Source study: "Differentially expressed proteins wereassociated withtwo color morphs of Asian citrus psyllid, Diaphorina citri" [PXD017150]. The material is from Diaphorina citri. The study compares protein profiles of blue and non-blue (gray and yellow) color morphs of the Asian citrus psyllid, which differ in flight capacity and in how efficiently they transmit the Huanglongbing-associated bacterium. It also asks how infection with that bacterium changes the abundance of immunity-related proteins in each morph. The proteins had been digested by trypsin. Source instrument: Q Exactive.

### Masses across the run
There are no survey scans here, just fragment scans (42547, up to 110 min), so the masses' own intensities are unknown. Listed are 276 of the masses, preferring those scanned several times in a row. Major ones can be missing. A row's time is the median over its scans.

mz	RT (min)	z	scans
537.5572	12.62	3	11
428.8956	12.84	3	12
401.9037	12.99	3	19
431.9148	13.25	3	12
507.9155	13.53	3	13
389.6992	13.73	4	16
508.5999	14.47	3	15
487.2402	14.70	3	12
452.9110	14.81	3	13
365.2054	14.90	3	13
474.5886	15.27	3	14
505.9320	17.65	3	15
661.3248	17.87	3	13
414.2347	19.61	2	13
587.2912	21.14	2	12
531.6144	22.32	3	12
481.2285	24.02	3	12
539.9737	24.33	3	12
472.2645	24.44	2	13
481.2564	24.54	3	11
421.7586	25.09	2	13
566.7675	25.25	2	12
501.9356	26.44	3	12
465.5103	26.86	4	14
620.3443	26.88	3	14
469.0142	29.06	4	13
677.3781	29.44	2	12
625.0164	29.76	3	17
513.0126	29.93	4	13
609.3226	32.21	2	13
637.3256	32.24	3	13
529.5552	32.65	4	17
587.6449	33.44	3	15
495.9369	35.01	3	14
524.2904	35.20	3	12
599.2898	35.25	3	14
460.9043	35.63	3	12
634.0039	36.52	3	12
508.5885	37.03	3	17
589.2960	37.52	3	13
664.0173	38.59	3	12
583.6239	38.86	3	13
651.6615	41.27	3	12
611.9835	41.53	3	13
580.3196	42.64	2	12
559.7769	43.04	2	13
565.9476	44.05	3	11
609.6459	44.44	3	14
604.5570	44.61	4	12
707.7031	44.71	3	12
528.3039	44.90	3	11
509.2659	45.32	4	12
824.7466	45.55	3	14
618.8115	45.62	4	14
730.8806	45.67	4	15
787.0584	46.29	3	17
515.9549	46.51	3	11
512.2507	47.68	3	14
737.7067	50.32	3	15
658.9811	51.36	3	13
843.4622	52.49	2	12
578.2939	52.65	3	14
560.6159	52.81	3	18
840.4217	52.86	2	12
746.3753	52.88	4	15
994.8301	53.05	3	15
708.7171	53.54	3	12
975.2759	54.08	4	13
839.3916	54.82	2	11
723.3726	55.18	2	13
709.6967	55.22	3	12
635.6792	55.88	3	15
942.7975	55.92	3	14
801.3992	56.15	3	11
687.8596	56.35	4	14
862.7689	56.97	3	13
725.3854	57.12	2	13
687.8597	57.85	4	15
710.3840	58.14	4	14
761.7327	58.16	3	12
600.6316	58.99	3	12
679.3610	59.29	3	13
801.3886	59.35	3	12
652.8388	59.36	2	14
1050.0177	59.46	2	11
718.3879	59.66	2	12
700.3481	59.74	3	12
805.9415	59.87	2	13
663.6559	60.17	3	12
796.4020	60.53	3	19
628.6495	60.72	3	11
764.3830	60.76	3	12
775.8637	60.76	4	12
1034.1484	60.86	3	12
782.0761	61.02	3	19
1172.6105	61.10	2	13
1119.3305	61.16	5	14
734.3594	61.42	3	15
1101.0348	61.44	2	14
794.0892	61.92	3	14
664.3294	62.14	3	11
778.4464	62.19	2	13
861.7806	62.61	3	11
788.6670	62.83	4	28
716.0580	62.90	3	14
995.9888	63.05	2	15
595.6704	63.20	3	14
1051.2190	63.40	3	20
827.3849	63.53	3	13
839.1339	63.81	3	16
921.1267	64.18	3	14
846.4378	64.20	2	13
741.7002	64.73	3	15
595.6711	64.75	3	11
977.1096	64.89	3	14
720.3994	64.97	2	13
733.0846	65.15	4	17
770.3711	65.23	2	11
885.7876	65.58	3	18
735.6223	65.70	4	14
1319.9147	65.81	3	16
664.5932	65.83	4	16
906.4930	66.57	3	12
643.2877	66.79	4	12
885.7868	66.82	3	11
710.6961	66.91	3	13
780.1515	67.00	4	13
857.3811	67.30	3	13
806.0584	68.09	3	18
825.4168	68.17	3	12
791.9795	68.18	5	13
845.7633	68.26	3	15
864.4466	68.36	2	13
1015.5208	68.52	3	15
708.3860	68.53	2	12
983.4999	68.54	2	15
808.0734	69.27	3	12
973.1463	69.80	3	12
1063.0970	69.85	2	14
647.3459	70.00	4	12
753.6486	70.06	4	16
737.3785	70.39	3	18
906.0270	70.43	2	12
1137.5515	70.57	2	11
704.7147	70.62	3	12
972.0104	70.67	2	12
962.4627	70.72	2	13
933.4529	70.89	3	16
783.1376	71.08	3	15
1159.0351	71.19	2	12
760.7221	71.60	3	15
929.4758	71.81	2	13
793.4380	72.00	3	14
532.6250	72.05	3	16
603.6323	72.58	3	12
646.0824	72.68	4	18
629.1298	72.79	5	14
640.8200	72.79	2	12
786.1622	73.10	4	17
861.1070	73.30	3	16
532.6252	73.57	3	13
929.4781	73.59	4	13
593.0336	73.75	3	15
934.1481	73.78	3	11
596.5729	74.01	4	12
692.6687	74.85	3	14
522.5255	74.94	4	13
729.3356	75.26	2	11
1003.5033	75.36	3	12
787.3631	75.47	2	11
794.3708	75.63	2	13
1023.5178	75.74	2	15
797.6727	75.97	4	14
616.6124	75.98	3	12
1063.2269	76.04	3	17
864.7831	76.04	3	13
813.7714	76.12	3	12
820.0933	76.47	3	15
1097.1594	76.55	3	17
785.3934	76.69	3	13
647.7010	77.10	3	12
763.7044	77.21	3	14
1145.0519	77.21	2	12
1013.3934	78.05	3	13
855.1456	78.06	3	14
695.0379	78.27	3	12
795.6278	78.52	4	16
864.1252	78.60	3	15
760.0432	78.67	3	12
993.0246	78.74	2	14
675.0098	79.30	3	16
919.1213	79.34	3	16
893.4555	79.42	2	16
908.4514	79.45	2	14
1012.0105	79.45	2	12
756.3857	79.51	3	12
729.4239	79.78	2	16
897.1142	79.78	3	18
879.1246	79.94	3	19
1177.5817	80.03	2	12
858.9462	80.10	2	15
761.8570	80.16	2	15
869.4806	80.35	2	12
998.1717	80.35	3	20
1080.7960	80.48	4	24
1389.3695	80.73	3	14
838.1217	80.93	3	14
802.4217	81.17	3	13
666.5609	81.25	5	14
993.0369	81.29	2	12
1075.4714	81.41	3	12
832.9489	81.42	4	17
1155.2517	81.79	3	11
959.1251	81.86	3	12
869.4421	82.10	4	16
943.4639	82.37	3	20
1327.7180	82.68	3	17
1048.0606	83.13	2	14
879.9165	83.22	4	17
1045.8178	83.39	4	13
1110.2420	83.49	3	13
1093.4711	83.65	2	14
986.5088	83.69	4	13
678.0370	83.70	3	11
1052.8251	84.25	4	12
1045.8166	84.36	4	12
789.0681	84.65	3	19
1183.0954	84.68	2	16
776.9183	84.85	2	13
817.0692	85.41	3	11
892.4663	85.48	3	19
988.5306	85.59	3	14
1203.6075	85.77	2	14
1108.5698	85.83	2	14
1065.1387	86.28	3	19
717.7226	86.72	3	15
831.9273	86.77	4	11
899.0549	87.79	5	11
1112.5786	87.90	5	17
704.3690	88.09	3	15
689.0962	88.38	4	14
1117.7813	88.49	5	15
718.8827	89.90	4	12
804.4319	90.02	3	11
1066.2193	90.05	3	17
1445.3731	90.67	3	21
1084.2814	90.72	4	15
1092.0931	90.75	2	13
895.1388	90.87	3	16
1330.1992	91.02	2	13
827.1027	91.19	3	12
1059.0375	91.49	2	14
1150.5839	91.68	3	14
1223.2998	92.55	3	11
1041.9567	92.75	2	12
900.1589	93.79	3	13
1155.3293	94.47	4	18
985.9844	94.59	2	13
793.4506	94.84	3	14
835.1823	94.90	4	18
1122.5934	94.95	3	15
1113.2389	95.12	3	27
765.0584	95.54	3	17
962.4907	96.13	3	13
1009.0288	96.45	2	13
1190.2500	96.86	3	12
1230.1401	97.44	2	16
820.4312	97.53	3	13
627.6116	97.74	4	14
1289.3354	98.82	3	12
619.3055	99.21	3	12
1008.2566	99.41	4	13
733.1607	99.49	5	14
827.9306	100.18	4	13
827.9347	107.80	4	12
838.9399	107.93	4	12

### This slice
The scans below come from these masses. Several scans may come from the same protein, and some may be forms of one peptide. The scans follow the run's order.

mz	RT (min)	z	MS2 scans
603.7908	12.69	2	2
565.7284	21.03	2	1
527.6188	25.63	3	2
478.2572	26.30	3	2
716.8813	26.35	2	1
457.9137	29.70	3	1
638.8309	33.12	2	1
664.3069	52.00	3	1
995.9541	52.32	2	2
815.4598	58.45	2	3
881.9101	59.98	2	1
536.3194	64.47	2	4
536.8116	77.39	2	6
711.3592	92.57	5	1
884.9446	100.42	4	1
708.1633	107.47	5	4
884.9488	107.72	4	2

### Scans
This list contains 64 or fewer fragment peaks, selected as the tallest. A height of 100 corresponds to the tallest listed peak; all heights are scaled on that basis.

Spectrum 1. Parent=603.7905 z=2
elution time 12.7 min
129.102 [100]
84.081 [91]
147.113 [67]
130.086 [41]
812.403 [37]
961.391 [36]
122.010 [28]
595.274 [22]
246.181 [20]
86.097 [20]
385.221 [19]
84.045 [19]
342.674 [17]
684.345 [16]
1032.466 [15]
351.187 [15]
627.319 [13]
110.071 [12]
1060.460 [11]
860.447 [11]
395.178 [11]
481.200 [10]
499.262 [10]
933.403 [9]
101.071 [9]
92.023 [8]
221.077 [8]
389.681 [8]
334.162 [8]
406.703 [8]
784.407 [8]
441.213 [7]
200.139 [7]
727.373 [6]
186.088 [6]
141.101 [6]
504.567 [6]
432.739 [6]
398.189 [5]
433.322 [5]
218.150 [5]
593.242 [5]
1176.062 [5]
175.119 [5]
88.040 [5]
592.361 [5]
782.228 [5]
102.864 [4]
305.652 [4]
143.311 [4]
Matches:
1. RLDNQGQC[+45.9877]VK | 99%
Annotated peaks:
- immonium Q-NH3, 84.045
- immonium K-NH3, 84.081
- immonium L/I, 86.097
- immonium D, 88.040
- immonium Q, 101.071
- y1-H2O, 129.102
- y1-NH3, 130.086
- y1, 147.113
- internal QG, 186.088
- y2, 246.181
- b5-NH3^2+, 305.652
- b6-NH3^2+, 334.162
- b6^2+, 342.674
- b3, 385.221
- y3, 395.178
- b7-NH3^2+, 398.189
- b7^2+, 406.703
- b8^2+, 481.200
- b4, 499.262
- p-NH3^2+, 595.274
- b5, 627.319
- b6, 684.345
- a7, 784.407
- b7, 812.403
- a8, 933.403
- b8, 961.391
- y9-H2O, 1032.466
- b9, 1060.460

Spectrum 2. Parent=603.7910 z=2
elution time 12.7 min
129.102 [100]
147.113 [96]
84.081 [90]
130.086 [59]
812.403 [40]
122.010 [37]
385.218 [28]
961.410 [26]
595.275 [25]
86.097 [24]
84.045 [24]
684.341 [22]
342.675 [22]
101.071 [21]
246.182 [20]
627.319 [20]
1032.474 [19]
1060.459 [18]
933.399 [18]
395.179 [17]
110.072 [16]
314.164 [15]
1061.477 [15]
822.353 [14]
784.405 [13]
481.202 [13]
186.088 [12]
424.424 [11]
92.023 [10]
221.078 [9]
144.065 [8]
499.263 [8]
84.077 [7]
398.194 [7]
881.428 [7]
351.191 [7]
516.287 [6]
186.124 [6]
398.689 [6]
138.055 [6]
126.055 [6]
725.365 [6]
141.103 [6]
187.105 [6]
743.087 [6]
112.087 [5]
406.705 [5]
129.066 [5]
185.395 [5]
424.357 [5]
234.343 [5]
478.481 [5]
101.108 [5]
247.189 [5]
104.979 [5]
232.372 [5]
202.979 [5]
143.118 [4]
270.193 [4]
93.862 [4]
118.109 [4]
Same precursor as scan 1 and at about the same time. Recurring here: scan 1's b7, b7^2+, b8, b8^2+, b9, y1, y2 and y3.
Matches:
1. RLDNQGQC[+45.9877]VK | 99%
Annotated peaks:
- immonium Q-NH3, 84.045
- immonium K-NH3, 84.081
- immonium L/I, 86.097
- immonium Q, 101.071
- immonium K, 101.108
- immonium R-NH3, 112.087
- y1-H2O, 129.102
- y1-NH3, 130.086
- y1, 147.113
- internal QG, 186.088
- y2, 246.182
- b2, 270.193
- b5^2+, 314.164
- b6^2+, 342.675
- b3, 385.218
- y3, 395.179
- b7-NH3^2+, 398.194
- b7^2+, 406.705
- b8^2+, 481.202
- b4, 499.263
- p-NH3^2+, 595.275
- b5, 627.319
- b6, 684.341
- a7, 784.405
- b7, 812.403
- y7, 822.353
- a8, 933.399
- b8, 961.410
- y9-H2O, 1032.474
- b9, 1060.459

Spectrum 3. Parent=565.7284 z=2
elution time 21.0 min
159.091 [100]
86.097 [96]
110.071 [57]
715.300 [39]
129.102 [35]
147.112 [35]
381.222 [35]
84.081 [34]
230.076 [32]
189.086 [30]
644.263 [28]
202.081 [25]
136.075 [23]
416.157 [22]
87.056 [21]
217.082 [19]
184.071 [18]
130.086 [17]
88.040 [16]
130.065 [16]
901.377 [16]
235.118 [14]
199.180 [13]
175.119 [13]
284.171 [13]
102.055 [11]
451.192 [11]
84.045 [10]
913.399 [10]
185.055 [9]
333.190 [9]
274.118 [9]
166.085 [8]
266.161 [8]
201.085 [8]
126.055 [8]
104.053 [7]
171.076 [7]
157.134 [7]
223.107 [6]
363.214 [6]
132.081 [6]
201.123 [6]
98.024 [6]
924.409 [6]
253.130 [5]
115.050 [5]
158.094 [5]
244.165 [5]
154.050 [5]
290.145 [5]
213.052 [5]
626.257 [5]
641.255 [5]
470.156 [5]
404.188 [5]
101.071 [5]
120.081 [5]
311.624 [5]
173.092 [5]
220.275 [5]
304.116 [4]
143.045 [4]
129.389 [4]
Matches:
1. NDWAC[+45.9877]NPHK | 99%
Annotated peaks:
- immonium K-NH3, 84.081
- a1, 87.056
- immonium D, 88.040
- immonium H, 110.071
- y1-H2O, 129.102
- y1-NH3, 130.086
- y1, 147.112
- immonium W, 159.091
- a2, 202.081
- b2-NH3, 213.052
- b2, 230.076
- internal PH, 235.118
- y2-H2O, 266.161
- y2, 284.171
- y3-H2O, 363.214
- y3, 381.222
- b3, 416.157
- y7^2+, 451.192
- y5, 644.263
- y6, 715.300
- y7, 901.377

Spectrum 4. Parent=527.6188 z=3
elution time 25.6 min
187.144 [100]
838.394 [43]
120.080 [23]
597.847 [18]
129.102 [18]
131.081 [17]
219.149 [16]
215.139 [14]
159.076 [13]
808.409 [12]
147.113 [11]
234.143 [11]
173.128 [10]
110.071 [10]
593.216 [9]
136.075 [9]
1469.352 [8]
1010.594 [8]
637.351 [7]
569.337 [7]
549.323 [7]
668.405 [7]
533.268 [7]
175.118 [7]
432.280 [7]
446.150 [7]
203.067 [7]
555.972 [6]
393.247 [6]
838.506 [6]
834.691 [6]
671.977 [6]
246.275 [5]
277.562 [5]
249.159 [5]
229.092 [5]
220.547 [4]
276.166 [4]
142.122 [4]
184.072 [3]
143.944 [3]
Matches:
1. SANNPSTAGLVHVVSK | 99%
Annotated peaks:
- immonium H, 110.071
- y1-H2O, 129.102
- a2, 131.081
- y1, 147.113
- b2, 159.076
- y2, 234.143
- y5-H2O^2+, 276.166
- y4, 432.280
- y11^2+, 549.323
- y5, 569.337
- y12^2+, 597.847
- y6, 668.405
- y8, 838.506
- y10, 1010.594

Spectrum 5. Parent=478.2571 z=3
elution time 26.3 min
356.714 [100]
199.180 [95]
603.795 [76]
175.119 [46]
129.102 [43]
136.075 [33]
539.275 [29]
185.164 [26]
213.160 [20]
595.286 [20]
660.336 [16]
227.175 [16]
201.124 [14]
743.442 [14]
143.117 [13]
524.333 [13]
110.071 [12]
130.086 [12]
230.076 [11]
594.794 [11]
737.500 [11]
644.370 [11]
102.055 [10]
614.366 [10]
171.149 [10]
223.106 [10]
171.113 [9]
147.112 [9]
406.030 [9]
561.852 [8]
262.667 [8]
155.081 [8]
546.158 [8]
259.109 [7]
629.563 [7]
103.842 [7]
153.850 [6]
Matches:
1. LIESYDGNPIRR | 90%
Annotated peaks:
- immonium E, 102.055
- immonium Y, 136.075
- y1, 175.119
- a2, 199.180
- b2, 227.175
- y4-NH3^2+, 262.667
- y6^2+, 356.714
- y4-NH3, 524.333
- y9^2+, 539.275
- y10-H2O^2+, 594.794
- y10-NH3^2+, 595.286
- y10^2+, 603.795
- y11^2+, 660.336

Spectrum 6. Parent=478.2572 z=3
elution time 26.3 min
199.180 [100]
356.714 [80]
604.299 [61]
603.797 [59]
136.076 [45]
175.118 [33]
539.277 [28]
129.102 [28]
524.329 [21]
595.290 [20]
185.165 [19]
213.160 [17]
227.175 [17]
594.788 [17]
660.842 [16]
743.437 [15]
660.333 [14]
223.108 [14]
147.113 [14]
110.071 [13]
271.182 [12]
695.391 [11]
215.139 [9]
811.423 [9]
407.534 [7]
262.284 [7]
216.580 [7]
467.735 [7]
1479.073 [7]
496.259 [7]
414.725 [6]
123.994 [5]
Same precursor as scan 5 and at about the same time. Shared peaks include scan 5's b2, y1, y6^2+, y9^2+, y10^2+ and y11^2+.
Matches:
1. LIESYDGNPIRR | 99%
Annotated peaks:
- immonium Y, 136.076
- y1, 175.118
- a2, 199.180
- b2, 227.175
- y4^2+, 271.182
- y6^2+, 356.714
- y4-NH3, 524.329
- y9^2+, 539.277
- y10-H2O^2+, 594.788
- y10-NH3^2+, 595.290
- y10^2+, 603.797
- y10^2+ isotope, 604.299
- y11^2+, 660.333
- y6-NH3, 695.391

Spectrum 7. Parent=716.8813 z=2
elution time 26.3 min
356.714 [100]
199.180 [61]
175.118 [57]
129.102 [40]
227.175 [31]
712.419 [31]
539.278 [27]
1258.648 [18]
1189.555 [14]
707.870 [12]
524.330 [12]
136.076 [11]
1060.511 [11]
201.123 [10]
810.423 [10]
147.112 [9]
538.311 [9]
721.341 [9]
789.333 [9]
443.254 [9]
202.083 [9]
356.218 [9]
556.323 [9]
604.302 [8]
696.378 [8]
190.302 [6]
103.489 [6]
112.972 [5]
The same neutral mass as scan 5, in a different charge state and at about the same time. Recurring here: that scan's b2, y1, y6^2+ and y9^2+.
Matches:
1. LIESYDGNPIRR | 90%
Annotated peaks:
- immonium Y, 136.076
- y1, 175.118
- a2, 199.180
- b2, 227.175
- b3, 356.218
- y6^2+, 356.714
- b4, 443.254
- y4-NH3, 524.330
- y9^2+, 539.278
- p-H2O^2+, 707.870
- y6, 712.419
- b6, 721.341
- y7-NH3, 810.423
- y9-NH3, 1060.511
- y10-NH3, 1189.555
- b11, 1258.648

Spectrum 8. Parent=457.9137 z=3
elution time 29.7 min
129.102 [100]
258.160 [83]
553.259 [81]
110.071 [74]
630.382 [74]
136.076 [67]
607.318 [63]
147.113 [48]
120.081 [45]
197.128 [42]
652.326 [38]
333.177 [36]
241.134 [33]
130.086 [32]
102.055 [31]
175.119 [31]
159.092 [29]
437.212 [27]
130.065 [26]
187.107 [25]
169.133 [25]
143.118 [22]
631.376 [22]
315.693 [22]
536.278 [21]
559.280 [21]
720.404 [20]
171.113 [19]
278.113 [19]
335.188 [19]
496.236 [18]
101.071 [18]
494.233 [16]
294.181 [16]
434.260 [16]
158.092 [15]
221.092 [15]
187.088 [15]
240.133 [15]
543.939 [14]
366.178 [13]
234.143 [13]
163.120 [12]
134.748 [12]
Matches:
1. LDHAVAIVGYGEK | 99%
Annotated peaks:
- immonium E, 102.055
- immonium H, 110.071
- y1-H2O, 129.102
- y1-NH3, 130.086
- immonium Y, 136.076
- y1, 147.113
- internal GYG, 278.113
- y3, 333.177
- b3, 366.178
- b4, 437.212
- y4, 496.236
- b5, 536.278
- y5, 553.259
- b6, 607.318
- y6, 652.326
- b7, 720.404

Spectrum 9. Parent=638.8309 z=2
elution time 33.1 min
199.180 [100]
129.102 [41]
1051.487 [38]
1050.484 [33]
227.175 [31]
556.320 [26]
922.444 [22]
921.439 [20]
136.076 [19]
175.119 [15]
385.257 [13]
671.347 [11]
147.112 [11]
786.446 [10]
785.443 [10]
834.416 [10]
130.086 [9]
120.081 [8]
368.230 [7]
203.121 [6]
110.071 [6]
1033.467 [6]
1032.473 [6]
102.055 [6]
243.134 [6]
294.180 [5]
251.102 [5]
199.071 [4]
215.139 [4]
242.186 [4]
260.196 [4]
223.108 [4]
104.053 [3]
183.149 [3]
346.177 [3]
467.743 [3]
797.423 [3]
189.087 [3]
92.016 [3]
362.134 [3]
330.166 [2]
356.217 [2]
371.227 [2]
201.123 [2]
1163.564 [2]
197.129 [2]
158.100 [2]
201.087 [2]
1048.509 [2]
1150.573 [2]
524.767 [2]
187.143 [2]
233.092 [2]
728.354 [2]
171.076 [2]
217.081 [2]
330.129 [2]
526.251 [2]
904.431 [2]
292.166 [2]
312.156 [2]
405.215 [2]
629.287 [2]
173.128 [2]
Compared with scan 7, the neutral mass is about 156.10 Da lighter. Shared peaks include that scan's b2, b3 and y1. Moved by the same mass: scan 7's y6 to 556.320 (y5 here).
Matches:
1. LIESYDGNPIR | 99%
Annotated peaks:
- immonium E, 102.055
- immonium Y, 136.076
- y1, 175.119
- internal ES-CO, 189.087
- internal ES-H2O, 199.071
- a2, 199.180
- internal IE-CO, 215.139
- internal ES, 217.081
- internal SY-CO, 223.108
- b2, 227.175
- internal SY-H2O, 233.092
- internal IE, 243.134
- internal SY, 251.102
- internal IES-H2O, 312.156
- internal IES, 330.166
- b3, 356.217
- y3-NH3, 368.230
- y3, 385.257
- y5, 556.320
- y6, 671.347
- y7, 834.416
- y8, 921.439
- y8 isotope, 922.444
- y9-H2O, 1032.473
- y9-NH3, 1033.467
- y9, 1050.484
- y9 isotope, 1051.487
- y10, 1163.564

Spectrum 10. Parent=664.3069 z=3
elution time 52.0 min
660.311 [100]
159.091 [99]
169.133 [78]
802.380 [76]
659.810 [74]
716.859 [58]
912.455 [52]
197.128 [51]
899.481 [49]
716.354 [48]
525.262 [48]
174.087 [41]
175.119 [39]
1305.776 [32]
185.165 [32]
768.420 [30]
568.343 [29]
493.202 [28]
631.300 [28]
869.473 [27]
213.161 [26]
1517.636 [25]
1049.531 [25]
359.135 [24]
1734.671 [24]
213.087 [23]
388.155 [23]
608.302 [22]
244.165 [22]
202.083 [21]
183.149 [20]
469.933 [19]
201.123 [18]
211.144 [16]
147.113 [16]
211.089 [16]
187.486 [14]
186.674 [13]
Matches:
1. NSWGDIGPDHGYFQIER | 99%
Annotated peaks:
- immonium W, 159.091
- a2, 174.087
- y1, 175.119
- b2, 202.083
- internal PD, 213.087
- internal WGD, 359.135
- y8^2+, 525.262
- y10^2+, 631.300
- y11^2+, 659.810
- y11^2+ isotope, 660.311
- y12^2+, 716.354
- y12^2+ isotope, 716.859
- y14^2+, 802.380
- y7, 912.455

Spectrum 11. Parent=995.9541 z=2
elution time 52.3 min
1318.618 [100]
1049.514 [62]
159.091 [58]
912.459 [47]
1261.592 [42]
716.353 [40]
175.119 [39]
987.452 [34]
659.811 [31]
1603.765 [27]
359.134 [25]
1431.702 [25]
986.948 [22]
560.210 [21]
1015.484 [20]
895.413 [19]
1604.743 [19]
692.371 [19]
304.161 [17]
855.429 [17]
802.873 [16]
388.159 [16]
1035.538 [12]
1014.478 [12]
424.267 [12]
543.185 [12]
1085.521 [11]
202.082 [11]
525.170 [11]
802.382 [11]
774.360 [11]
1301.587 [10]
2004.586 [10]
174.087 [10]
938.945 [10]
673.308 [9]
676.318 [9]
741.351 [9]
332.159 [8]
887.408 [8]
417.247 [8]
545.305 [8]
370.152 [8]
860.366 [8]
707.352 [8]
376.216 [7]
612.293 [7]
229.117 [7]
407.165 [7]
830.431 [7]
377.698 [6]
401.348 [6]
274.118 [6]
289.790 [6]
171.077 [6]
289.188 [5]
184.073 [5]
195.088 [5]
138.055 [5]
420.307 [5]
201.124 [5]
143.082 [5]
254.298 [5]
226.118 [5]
Same neutral mass as scan 10, at another charge and at about the same time. The peaks in common include scan 10's b2, y1, y7, y11^2+, y12^2+ and y14^2+.
Matches:
1. NSWGDIGPDHGYFQIER | 99%
Annotated peaks:
- immonium W, 159.091
- a2, 174.087
- y1, 175.119
- b2-H2O, 184.073
- internal HG, 195.088
- internal DI-CO, 201.124
- b2, 202.082
- internal DI, 229.117
- internal SW, 274.118
- y2, 304.161
- internal WGD, 359.134
- b3-H2O, 370.152
- b3, 388.159
- internal GPDH, 407.165
- y3, 417.247
- b5-NH3, 543.185
- y4, 545.305
- b5, 560.210
- y11^2+, 659.811
- y5, 692.371
- y12-H2O^2+, 707.352
- y12^2+, 716.353
- y14^2+, 802.382
- y6, 855.429
- y15^2+, 895.413
- y7, 912.459
- y16^2+, 938.945
- p-H2O^2+, 986.948
- p-NH3^2+, 987.452
- y8, 1049.514
- y10, 1261.592
- y11-NH3, 1301.587
- y11, 1318.618
- y12, 1431.702
- y14, 1603.765
Apparently also in the isolation window: RQAETELADAHEQLNELSAQATSISAAK (3+), giving y3 289.188, y4 376.216, b9 1014.478, b10 1085.521

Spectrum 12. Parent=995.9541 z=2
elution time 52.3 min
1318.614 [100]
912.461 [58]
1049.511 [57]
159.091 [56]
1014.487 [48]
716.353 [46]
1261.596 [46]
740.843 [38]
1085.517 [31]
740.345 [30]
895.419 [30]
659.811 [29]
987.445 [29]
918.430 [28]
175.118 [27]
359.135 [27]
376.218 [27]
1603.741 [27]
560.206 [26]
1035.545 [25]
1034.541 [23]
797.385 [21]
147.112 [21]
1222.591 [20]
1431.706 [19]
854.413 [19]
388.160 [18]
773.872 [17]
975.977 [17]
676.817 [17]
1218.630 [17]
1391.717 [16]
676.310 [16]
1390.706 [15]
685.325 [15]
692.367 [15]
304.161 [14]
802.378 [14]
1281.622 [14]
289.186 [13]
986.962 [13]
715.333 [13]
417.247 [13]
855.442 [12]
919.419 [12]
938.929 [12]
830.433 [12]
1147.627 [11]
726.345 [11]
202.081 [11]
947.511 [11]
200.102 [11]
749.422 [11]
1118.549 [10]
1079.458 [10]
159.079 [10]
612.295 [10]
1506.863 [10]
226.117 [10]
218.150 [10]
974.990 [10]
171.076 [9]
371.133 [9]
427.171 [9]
The same precursor as scan 11 and at about the same time. Recurring here: scan 11's y11, y11^2+, y12, y12^2+, y14, y14^2+, y15^2+ and y16^2+.
Matches:
1. NSWGDIGPDHGYFQIER | 99%
Annotated peaks:
- immonium W, 159.091
- y1, 175.118
- b2, 202.081
- y2, 304.161
- internal WGD, 359.135
- b3-NH3, 371.133
- b3, 388.160
- y3, 417.247
- b4-H2O, 427.171
- b5, 560.206
- y11^2+, 659.811
- y5, 692.367
- y12^2+, 716.353
- y13^2+, 773.872
- y14^2+, 802.378
- y6, 855.442
- y15^2+, 895.419
- y7, 912.461
- y16^2+, 938.929
- p-H2O^2+, 986.962
- p-NH3^2+, 987.445
- y8, 1049.511
- b10, 1079.458
- y10, 1261.596
- y11, 1318.614
- y12, 1431.706
- y14, 1603.741
Apparently also in the isolation window: RQAETELADAHEQLNELSAQATSISAAK (3+), giving y1 147.112, y2 218.150, y3 289.186, y4 376.218, b6 715.333, y10 947.511, b9 1014.487, y11 1034.541, b10 1085.517, y12 1147.627, y14 1390.706

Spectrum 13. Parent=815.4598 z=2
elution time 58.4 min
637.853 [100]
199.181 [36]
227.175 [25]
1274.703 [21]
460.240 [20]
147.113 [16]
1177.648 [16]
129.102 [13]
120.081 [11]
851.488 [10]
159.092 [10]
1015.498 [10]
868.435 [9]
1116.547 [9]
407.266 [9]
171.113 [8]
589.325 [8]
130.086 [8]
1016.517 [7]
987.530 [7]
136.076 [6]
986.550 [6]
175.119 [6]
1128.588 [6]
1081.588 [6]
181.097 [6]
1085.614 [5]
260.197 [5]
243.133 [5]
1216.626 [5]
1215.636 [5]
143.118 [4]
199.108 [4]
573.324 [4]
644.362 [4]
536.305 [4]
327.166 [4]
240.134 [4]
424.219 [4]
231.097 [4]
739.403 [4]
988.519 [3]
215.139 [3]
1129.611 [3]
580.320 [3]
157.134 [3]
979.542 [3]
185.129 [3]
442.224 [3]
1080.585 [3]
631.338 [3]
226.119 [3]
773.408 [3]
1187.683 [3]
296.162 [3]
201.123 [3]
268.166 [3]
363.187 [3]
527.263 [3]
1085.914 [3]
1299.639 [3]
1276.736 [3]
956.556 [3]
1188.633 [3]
Matches:
1. LLEPPTQTTLEFIK | 99%
Annotated peaks:
- immonium F, 120.081
- y1-H2O, 129.102
- y1-NH3, 130.086
- y1, 147.113
- internal PT-CO, 171.113
- internal PT-H2O, 181.097
- internal PT, 199.108
- a2, 199.181
- internal TL, 215.139
- b2, 227.175
- internal LE, 243.133
- y2, 260.197
- internal PPT, 296.162
- internal PTQ, 327.166
- y3, 407.266
- internal PPTQ, 424.219
- y4, 536.305
- y10-H2O^2+, 580.320
- y10^2+, 589.325
- y11^2+, 637.853
- y7, 851.488
- y8, 979.542
- y9, 1080.585
- y10, 1177.648
- y11, 1274.703

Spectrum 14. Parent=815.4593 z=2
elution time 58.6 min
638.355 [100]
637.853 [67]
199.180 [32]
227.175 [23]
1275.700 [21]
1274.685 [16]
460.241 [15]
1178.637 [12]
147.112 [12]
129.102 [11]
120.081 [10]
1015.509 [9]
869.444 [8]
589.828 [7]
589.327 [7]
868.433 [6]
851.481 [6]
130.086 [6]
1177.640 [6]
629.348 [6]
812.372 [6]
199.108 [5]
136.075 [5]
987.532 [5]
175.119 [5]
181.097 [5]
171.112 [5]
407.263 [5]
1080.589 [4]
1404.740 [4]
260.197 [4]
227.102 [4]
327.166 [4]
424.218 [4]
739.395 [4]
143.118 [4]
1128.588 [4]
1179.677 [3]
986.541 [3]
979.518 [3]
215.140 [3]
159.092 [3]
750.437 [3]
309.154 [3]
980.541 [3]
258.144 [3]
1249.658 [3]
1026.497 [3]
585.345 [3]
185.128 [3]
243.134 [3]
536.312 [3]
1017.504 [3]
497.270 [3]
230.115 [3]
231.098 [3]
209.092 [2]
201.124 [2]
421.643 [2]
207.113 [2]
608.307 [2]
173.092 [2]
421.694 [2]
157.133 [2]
The same precursor as scan 13 and at about the same time. The peaks in common include that scan's y3, y4, y7, y9, y10, y10^2+, y11 and y11^2+.
Matches:
1. LLEPPTQTTLEFIK | 99%
Annotated peaks:
- immonium F, 120.081
- y1-H2O, 129.102
- y1-NH3, 130.086
- y1, 147.112
- a2, 199.180
- b2, 227.175
- y2, 260.197
- internal PTQ-H2O, 309.154
- internal PTQ, 327.166
- y3, 407.263
- internal PPTQ, 424.218
- y4, 536.312
- y10^2+, 589.327
- y10^2+ isotope, 589.828
- y11-NH3^2+, 629.348
- y11^2+, 637.853
- y11^2+ isotope, 638.355
- y6, 750.437
- y7, 851.481
- y9, 1080.589
- y10, 1177.640
- y11, 1274.685
- y11 isotope, 1275.700

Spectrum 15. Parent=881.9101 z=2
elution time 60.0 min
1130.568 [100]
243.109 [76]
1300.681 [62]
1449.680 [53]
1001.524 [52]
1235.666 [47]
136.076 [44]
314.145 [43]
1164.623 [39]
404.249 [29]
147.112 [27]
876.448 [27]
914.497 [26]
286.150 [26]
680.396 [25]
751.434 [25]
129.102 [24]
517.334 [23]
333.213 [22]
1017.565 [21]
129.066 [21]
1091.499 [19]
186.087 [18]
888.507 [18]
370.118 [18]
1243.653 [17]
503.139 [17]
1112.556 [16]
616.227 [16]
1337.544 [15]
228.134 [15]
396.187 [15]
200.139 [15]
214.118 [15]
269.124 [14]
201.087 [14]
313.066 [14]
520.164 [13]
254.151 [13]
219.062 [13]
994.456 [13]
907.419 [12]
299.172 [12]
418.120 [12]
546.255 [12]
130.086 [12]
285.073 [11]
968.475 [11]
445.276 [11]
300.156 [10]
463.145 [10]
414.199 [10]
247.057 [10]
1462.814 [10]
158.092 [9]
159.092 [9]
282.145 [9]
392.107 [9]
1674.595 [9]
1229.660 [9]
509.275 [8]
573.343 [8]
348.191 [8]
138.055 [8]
Matches:
1. GANAC[+45.9877]GIESYAYLASVK | 99%
Annotated peaks:
- b2, 129.066
- y1-H2O, 129.102
- y1-NH3, 130.086
- immonium Y, 136.076
- y1, 147.112
- internal AN-CO, 158.092
- internal AN, 186.087
- b3, 243.109
- internal GIE-H2O, 282.145
- a4, 286.150
- internal GIE, 300.156
- b4, 314.145
- y3, 333.213
- internal AYL, 348.191
- internal NAC[+45.9877]G, 392.107
- y4, 404.249
- b5, 463.145
- b6-NH3, 503.139
- y5, 517.334
- b6, 520.164
- b7-NH3, 616.227
- y6, 680.396
- y7, 751.434
- y8, 914.497
- y9, 1001.524
- y10-H2O, 1112.556
- y10, 1130.568
- y11, 1243.653
- y12, 1300.681
- y13, 1449.680

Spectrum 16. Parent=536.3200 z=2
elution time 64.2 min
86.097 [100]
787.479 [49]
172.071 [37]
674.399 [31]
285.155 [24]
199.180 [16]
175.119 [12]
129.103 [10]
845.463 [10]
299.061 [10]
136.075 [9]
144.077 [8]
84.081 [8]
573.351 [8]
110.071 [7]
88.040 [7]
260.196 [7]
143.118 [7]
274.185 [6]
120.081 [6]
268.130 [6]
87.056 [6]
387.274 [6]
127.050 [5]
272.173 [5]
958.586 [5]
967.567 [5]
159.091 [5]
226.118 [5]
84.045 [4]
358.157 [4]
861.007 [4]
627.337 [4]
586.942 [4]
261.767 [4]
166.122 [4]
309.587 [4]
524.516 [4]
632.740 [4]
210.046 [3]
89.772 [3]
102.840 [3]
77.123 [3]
Matches:
1. NGILTWIVR | 99%
Annotated peaks:
- immonium L/I, 86.097
- a1, 87.056
- a2, 144.077
- immonium W, 159.091
- b2, 172.071
- y1, 175.119
- b3-NH3, 268.130
- y2, 274.185
- b3, 285.155
- y3, 387.274
- y4, 573.351
- y5, 674.399
- y6, 787.479

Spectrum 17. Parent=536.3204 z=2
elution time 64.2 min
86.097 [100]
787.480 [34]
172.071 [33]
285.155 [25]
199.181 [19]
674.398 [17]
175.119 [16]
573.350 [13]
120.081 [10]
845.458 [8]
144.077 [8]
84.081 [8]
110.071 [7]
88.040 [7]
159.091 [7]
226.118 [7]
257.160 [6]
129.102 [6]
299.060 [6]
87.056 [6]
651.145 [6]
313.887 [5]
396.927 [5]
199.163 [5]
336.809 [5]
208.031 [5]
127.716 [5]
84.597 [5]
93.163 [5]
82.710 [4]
The same precursor as scan 16 and at about the same time. Recurring here: that scan's b2, b3, y1, y4, y5 and y6.
Matches:
1. NGILTWIVR | 99%
Annotated peaks:
- immonium L/I, 86.097
- a1, 87.056
- a2, 144.077
- immonium W, 159.091
- b2, 172.071
- y1, 175.119
- a3, 257.160
- b3, 285.155
- y4, 573.350
- y5, 674.398
- y6, 787.480

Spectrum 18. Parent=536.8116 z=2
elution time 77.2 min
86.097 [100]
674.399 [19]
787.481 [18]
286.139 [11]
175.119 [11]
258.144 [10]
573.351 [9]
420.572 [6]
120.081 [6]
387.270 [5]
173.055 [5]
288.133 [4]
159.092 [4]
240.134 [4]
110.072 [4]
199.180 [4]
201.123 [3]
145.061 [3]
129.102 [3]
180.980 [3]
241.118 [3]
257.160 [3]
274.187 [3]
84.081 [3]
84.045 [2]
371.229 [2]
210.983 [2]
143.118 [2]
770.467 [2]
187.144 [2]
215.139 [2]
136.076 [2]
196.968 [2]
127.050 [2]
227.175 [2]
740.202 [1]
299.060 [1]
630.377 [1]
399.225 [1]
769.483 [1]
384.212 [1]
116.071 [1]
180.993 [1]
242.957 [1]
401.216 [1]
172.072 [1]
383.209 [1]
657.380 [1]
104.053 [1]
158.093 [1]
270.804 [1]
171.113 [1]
Compared with scan 17, this peptide measures about 0.98 Da heavier. Shared peaks include scan 17's y1, y4, y5 and y6. Moved by the same mass: that scan's b2 to 173.055, b3 to 286.139.
Matches:
1. N[+0.9840]GILTWIVR | 98%
Annotated peaks:
- immonium L/I, 86.097
- internal GI-CO, 143.118
- a2, 145.061
- y1-NH3, 158.093
- immonium W, 159.092
- internal GI, 171.113
- b2, 173.055
- y1, 175.119
- internal LT-CO, 187.144
- internal IL-CO, 199.180
- internal LT, 215.139
- internal IL, 227.175
- y2-NH3, 257.160
- a3, 258.144
- y2, 274.187
- b3, 286.139
- internal TW, 288.133
- a4, 371.229
- internal LTW-H2O, 383.209
- y3, 387.270
- b4, 399.225
- internal LTW, 401.216
- y4, 573.351
- y5, 674.399
- y6, 787.481

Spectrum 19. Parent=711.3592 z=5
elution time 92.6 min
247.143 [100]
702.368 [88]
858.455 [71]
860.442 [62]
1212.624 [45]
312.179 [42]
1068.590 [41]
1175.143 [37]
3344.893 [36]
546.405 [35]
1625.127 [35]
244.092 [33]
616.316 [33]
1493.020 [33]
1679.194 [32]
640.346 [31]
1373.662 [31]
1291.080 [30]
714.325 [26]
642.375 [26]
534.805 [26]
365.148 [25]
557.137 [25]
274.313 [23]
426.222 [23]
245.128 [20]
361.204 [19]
Matches:
1. VFVQDTWVTSGVDHMM[+15.9949]HLLQSGPIGVYLNHR | 30%
2. VFVQDTWVTSGVDHM[+15.9949]MHLLQSGPIGVYLNHR | 30%
Same sequence; the site is what is uncertain.
Annotated peaks under the best match:
- internal QD, 244.092
- b2, 247.143
- y2, 312.179
- y3, 426.222
- y9^2+, 534.805
- y5, 702.368
- y7, 858.455
- y9, 1068.590
- y11, 1212.624

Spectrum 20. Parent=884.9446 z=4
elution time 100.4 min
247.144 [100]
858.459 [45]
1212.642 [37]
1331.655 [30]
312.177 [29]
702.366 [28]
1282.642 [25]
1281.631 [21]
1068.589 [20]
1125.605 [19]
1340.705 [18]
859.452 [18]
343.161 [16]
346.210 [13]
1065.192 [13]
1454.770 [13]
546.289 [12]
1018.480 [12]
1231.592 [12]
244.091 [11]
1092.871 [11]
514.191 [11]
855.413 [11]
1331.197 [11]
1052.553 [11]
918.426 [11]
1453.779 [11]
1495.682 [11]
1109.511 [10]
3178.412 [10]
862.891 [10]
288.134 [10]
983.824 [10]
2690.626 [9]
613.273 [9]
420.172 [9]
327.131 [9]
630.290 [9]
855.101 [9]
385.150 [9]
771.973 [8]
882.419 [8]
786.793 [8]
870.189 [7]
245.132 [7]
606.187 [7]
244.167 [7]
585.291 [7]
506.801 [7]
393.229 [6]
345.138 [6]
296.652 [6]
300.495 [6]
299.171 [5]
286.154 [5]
Matches:
1. VFVQDTWVTSGVDHMMHLLQSGPIGVYLNHR | 90%
Annotated peaks:
- internal QD, 244.091
- b2, 247.144
- internal WV, 286.154
- internal TW, 288.134
- y2, 312.177
- internal QDT-H2O, 327.131
- internal VQD, 343.161
- internal QDT, 345.138
- b3, 346.210
- y5, 702.366
- y7, 858.459
- y9, 1068.589
- y10, 1125.605
- y11, 1212.642
- y23^2+, 1281.631
- b24-NH3^2+, 1331.655
- y12, 1340.705
- y13, 1453.779
- y13 isotope, 1454.770

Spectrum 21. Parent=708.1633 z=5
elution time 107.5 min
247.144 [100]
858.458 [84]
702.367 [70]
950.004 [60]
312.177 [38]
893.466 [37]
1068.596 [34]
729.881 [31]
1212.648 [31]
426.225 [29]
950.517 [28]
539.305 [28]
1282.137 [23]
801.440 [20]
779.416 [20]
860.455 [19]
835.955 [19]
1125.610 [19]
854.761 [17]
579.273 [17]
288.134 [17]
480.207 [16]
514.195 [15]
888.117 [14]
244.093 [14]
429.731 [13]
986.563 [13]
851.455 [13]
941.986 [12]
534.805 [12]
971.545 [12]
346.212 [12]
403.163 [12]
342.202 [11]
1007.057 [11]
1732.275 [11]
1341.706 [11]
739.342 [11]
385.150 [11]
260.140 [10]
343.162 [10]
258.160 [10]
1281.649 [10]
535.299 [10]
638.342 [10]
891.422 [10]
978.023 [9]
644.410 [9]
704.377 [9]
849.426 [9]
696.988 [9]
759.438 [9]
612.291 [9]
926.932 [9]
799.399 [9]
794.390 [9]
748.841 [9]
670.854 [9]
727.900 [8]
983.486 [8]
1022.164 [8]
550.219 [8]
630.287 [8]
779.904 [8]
The same neutral mass as scan 20, in a different charge state, but 7 min later. Recurring here: that scan's b3, y2, y5, y7, y9, y10, y11 and y23^2+.
Matches:
1. VFVQDTWVTSGVDHMMHLLQSGPIGVYLNHR | 90%
Annotated peaks:
- internal QD, 244.093
- b2, 247.144
- internal TW-CO, 260.140
- internal TW, 288.134
- y2, 312.177
- internal VQD, 343.162
- b3, 346.212
- internal DTW-H2O, 385.150
- internal DTW, 403.163
- y3, 426.225
- y7^2+, 429.731
- y9^2+, 534.805
- y4, 539.305
- y12^2+, 670.854
- y5, 702.367
- y6, 801.440
- y23^3+, 854.761
- y7, 858.458
- y8, 971.545
- y26^3+, 983.486
- y9, 1068.596
- y10, 1125.610
- y11, 1212.648
- y23^2+, 1281.649

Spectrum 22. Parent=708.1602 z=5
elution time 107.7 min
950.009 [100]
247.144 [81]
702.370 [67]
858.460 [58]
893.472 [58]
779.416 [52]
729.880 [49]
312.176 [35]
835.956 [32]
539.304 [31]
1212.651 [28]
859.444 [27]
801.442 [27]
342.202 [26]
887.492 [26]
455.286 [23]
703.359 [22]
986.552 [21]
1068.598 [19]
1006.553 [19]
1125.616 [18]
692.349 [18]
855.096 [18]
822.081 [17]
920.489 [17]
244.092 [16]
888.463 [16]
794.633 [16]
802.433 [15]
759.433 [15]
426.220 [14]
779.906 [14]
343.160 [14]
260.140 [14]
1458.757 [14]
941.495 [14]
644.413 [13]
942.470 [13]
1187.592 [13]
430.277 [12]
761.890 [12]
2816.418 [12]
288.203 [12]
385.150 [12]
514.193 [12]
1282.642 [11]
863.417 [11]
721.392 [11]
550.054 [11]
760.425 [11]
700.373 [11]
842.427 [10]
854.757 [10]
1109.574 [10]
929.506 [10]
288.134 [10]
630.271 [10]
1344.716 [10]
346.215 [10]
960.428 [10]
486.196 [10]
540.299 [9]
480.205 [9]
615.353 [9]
The same neutral mass as scan 20, in a different charge state, but 7 min later. Shared peaks include scan 20's b2, b3, y2, y5, y7, y9, y10 and y11.
Matches:
1. VFVQDTWVTSGVDHMMHLLQSGPIGVYLNHR | 90%
Annotated peaks:
- b2, 247.144
- y2, 312.176
- internal VQD, 343.160
- b3, 346.215
- y3, 426.220
- y4, 539.304
- y5, 702.370
- y6, 801.442
- y23^3+, 854.757
- y23^3+ isotope, 855.096
- y7, 858.460
- y9, 1068.598
- y19^2+, 1109.574
- y10, 1125.616
- y21^2+, 1187.592
- y11, 1212.651

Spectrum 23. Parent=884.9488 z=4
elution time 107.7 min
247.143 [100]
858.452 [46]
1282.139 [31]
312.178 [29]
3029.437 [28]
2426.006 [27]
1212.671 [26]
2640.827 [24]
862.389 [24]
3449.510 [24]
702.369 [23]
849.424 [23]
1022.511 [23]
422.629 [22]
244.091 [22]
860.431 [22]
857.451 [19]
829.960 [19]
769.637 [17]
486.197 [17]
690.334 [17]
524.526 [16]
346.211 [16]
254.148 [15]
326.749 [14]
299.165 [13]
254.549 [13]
Same neutral mass as scan 22, in a different charge state and at about the same time. Shared peaks include scan 22's b2, b3, y2, y5, y7 and y11.
Matches:
1. VFVQDTWVTSGVDHMMHLLQSGPIGVYLNHR | 60%
Annotated peaks:
- b2, 247.143
- y2, 312.178
- b3, 346.211
- b6, 690.334
- y5, 702.369
- y7, 858.452
- y11, 1212.671

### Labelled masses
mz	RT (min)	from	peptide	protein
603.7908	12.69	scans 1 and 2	RLDNQGQC[+45.9877]VK	Transforming growth factor-beta-induced protein ig-h3-like (A0A3Q0IWB0)
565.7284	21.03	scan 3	NDWAC[+45.9877]NPHK	Cathepsin L1-like (A0A1S3DF42)
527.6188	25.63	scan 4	SANNPSTAGLVHVVSK	Transforming growth factor-beta-induced protein ig-h3-like (A0A3Q0IWB0)
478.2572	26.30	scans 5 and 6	LIESYDGNPIRR	Cathepsin L1-like (A0A1S3DF42)
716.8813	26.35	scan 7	LIESYDGNPIRR	Cathepsin L1-like (A0A1S3DF42)
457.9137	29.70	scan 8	LDHAVAIVGYGEK	Cathepsin L1-like (A0A1S3DF42)
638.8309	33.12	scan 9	LIESYDGNPIR	Cathepsin L1-like (A0A1S3DF42)
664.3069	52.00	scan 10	NSWGDIGPDHGYFQIER	Cathepsin L1-like (A0A1S3DF42)
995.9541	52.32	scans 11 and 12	NSWGDIGPDHGYFQIER	Cathepsin L1-like (A0A1S3DF42)
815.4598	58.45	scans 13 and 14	LLEPPTQTTLEFIK	Transforming growth factor-beta-induced protein ig-h3-like (A0A3Q0IWB0)
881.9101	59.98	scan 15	GANAC[+45.9877]GIESYAYLASVK	Cathepsin L1-like (A0A1S3DF42)
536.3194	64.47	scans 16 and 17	NGILTWIVR	Cathepsin L1-like (A0A1S3DF42)
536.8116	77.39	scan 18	N[+0.9840]GILTWIVR	Cathepsin L1-like (A0A1S3DF42)
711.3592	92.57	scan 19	VFVQDTWVTSGVDHMM[+15.9949]HLLQSGPIGVYLNHR (only a guess)	Cathepsin L1-like (A0A1S3DF42), if the peptide is right
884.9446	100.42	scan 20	VFVQDTWVTSGVDHMMHLLQSGPIGVYLNHR	Cathepsin L1-like (A0A1S3DF42)
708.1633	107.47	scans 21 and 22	VFVQDTWVTSGVDHMMHLLQSGPIGVYLNHR	Cathepsin L1-like (A0A1S3DF42)
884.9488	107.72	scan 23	VFVQDTWVTSGVDHMMHLLQSGPIGVYLNHR (uncertain)	Cathepsin L1-like (A0A1S3DF42), if the peptide is right

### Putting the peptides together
- Scans 1, 2, 4, 13 and 14: 3 peptides of Transforming growth factor-beta-induced protein ig-h3-like (LOC103508562, A0A3Q0IWB0). These scans cover residues 209-218, 355-370 and 642-655 of its 686 residues.
- Scans 3, 5, 6, 7, 8, 9, 10, 11, 12, 15, 16, 17, 18, 20, 21 and 22: 8 peptides of Cathepsin L1-like (LOC103517125, A0A1S3DF42). These scans cover residues 241-348 of its 348 residues. Scans 19 and 23 may belong here too.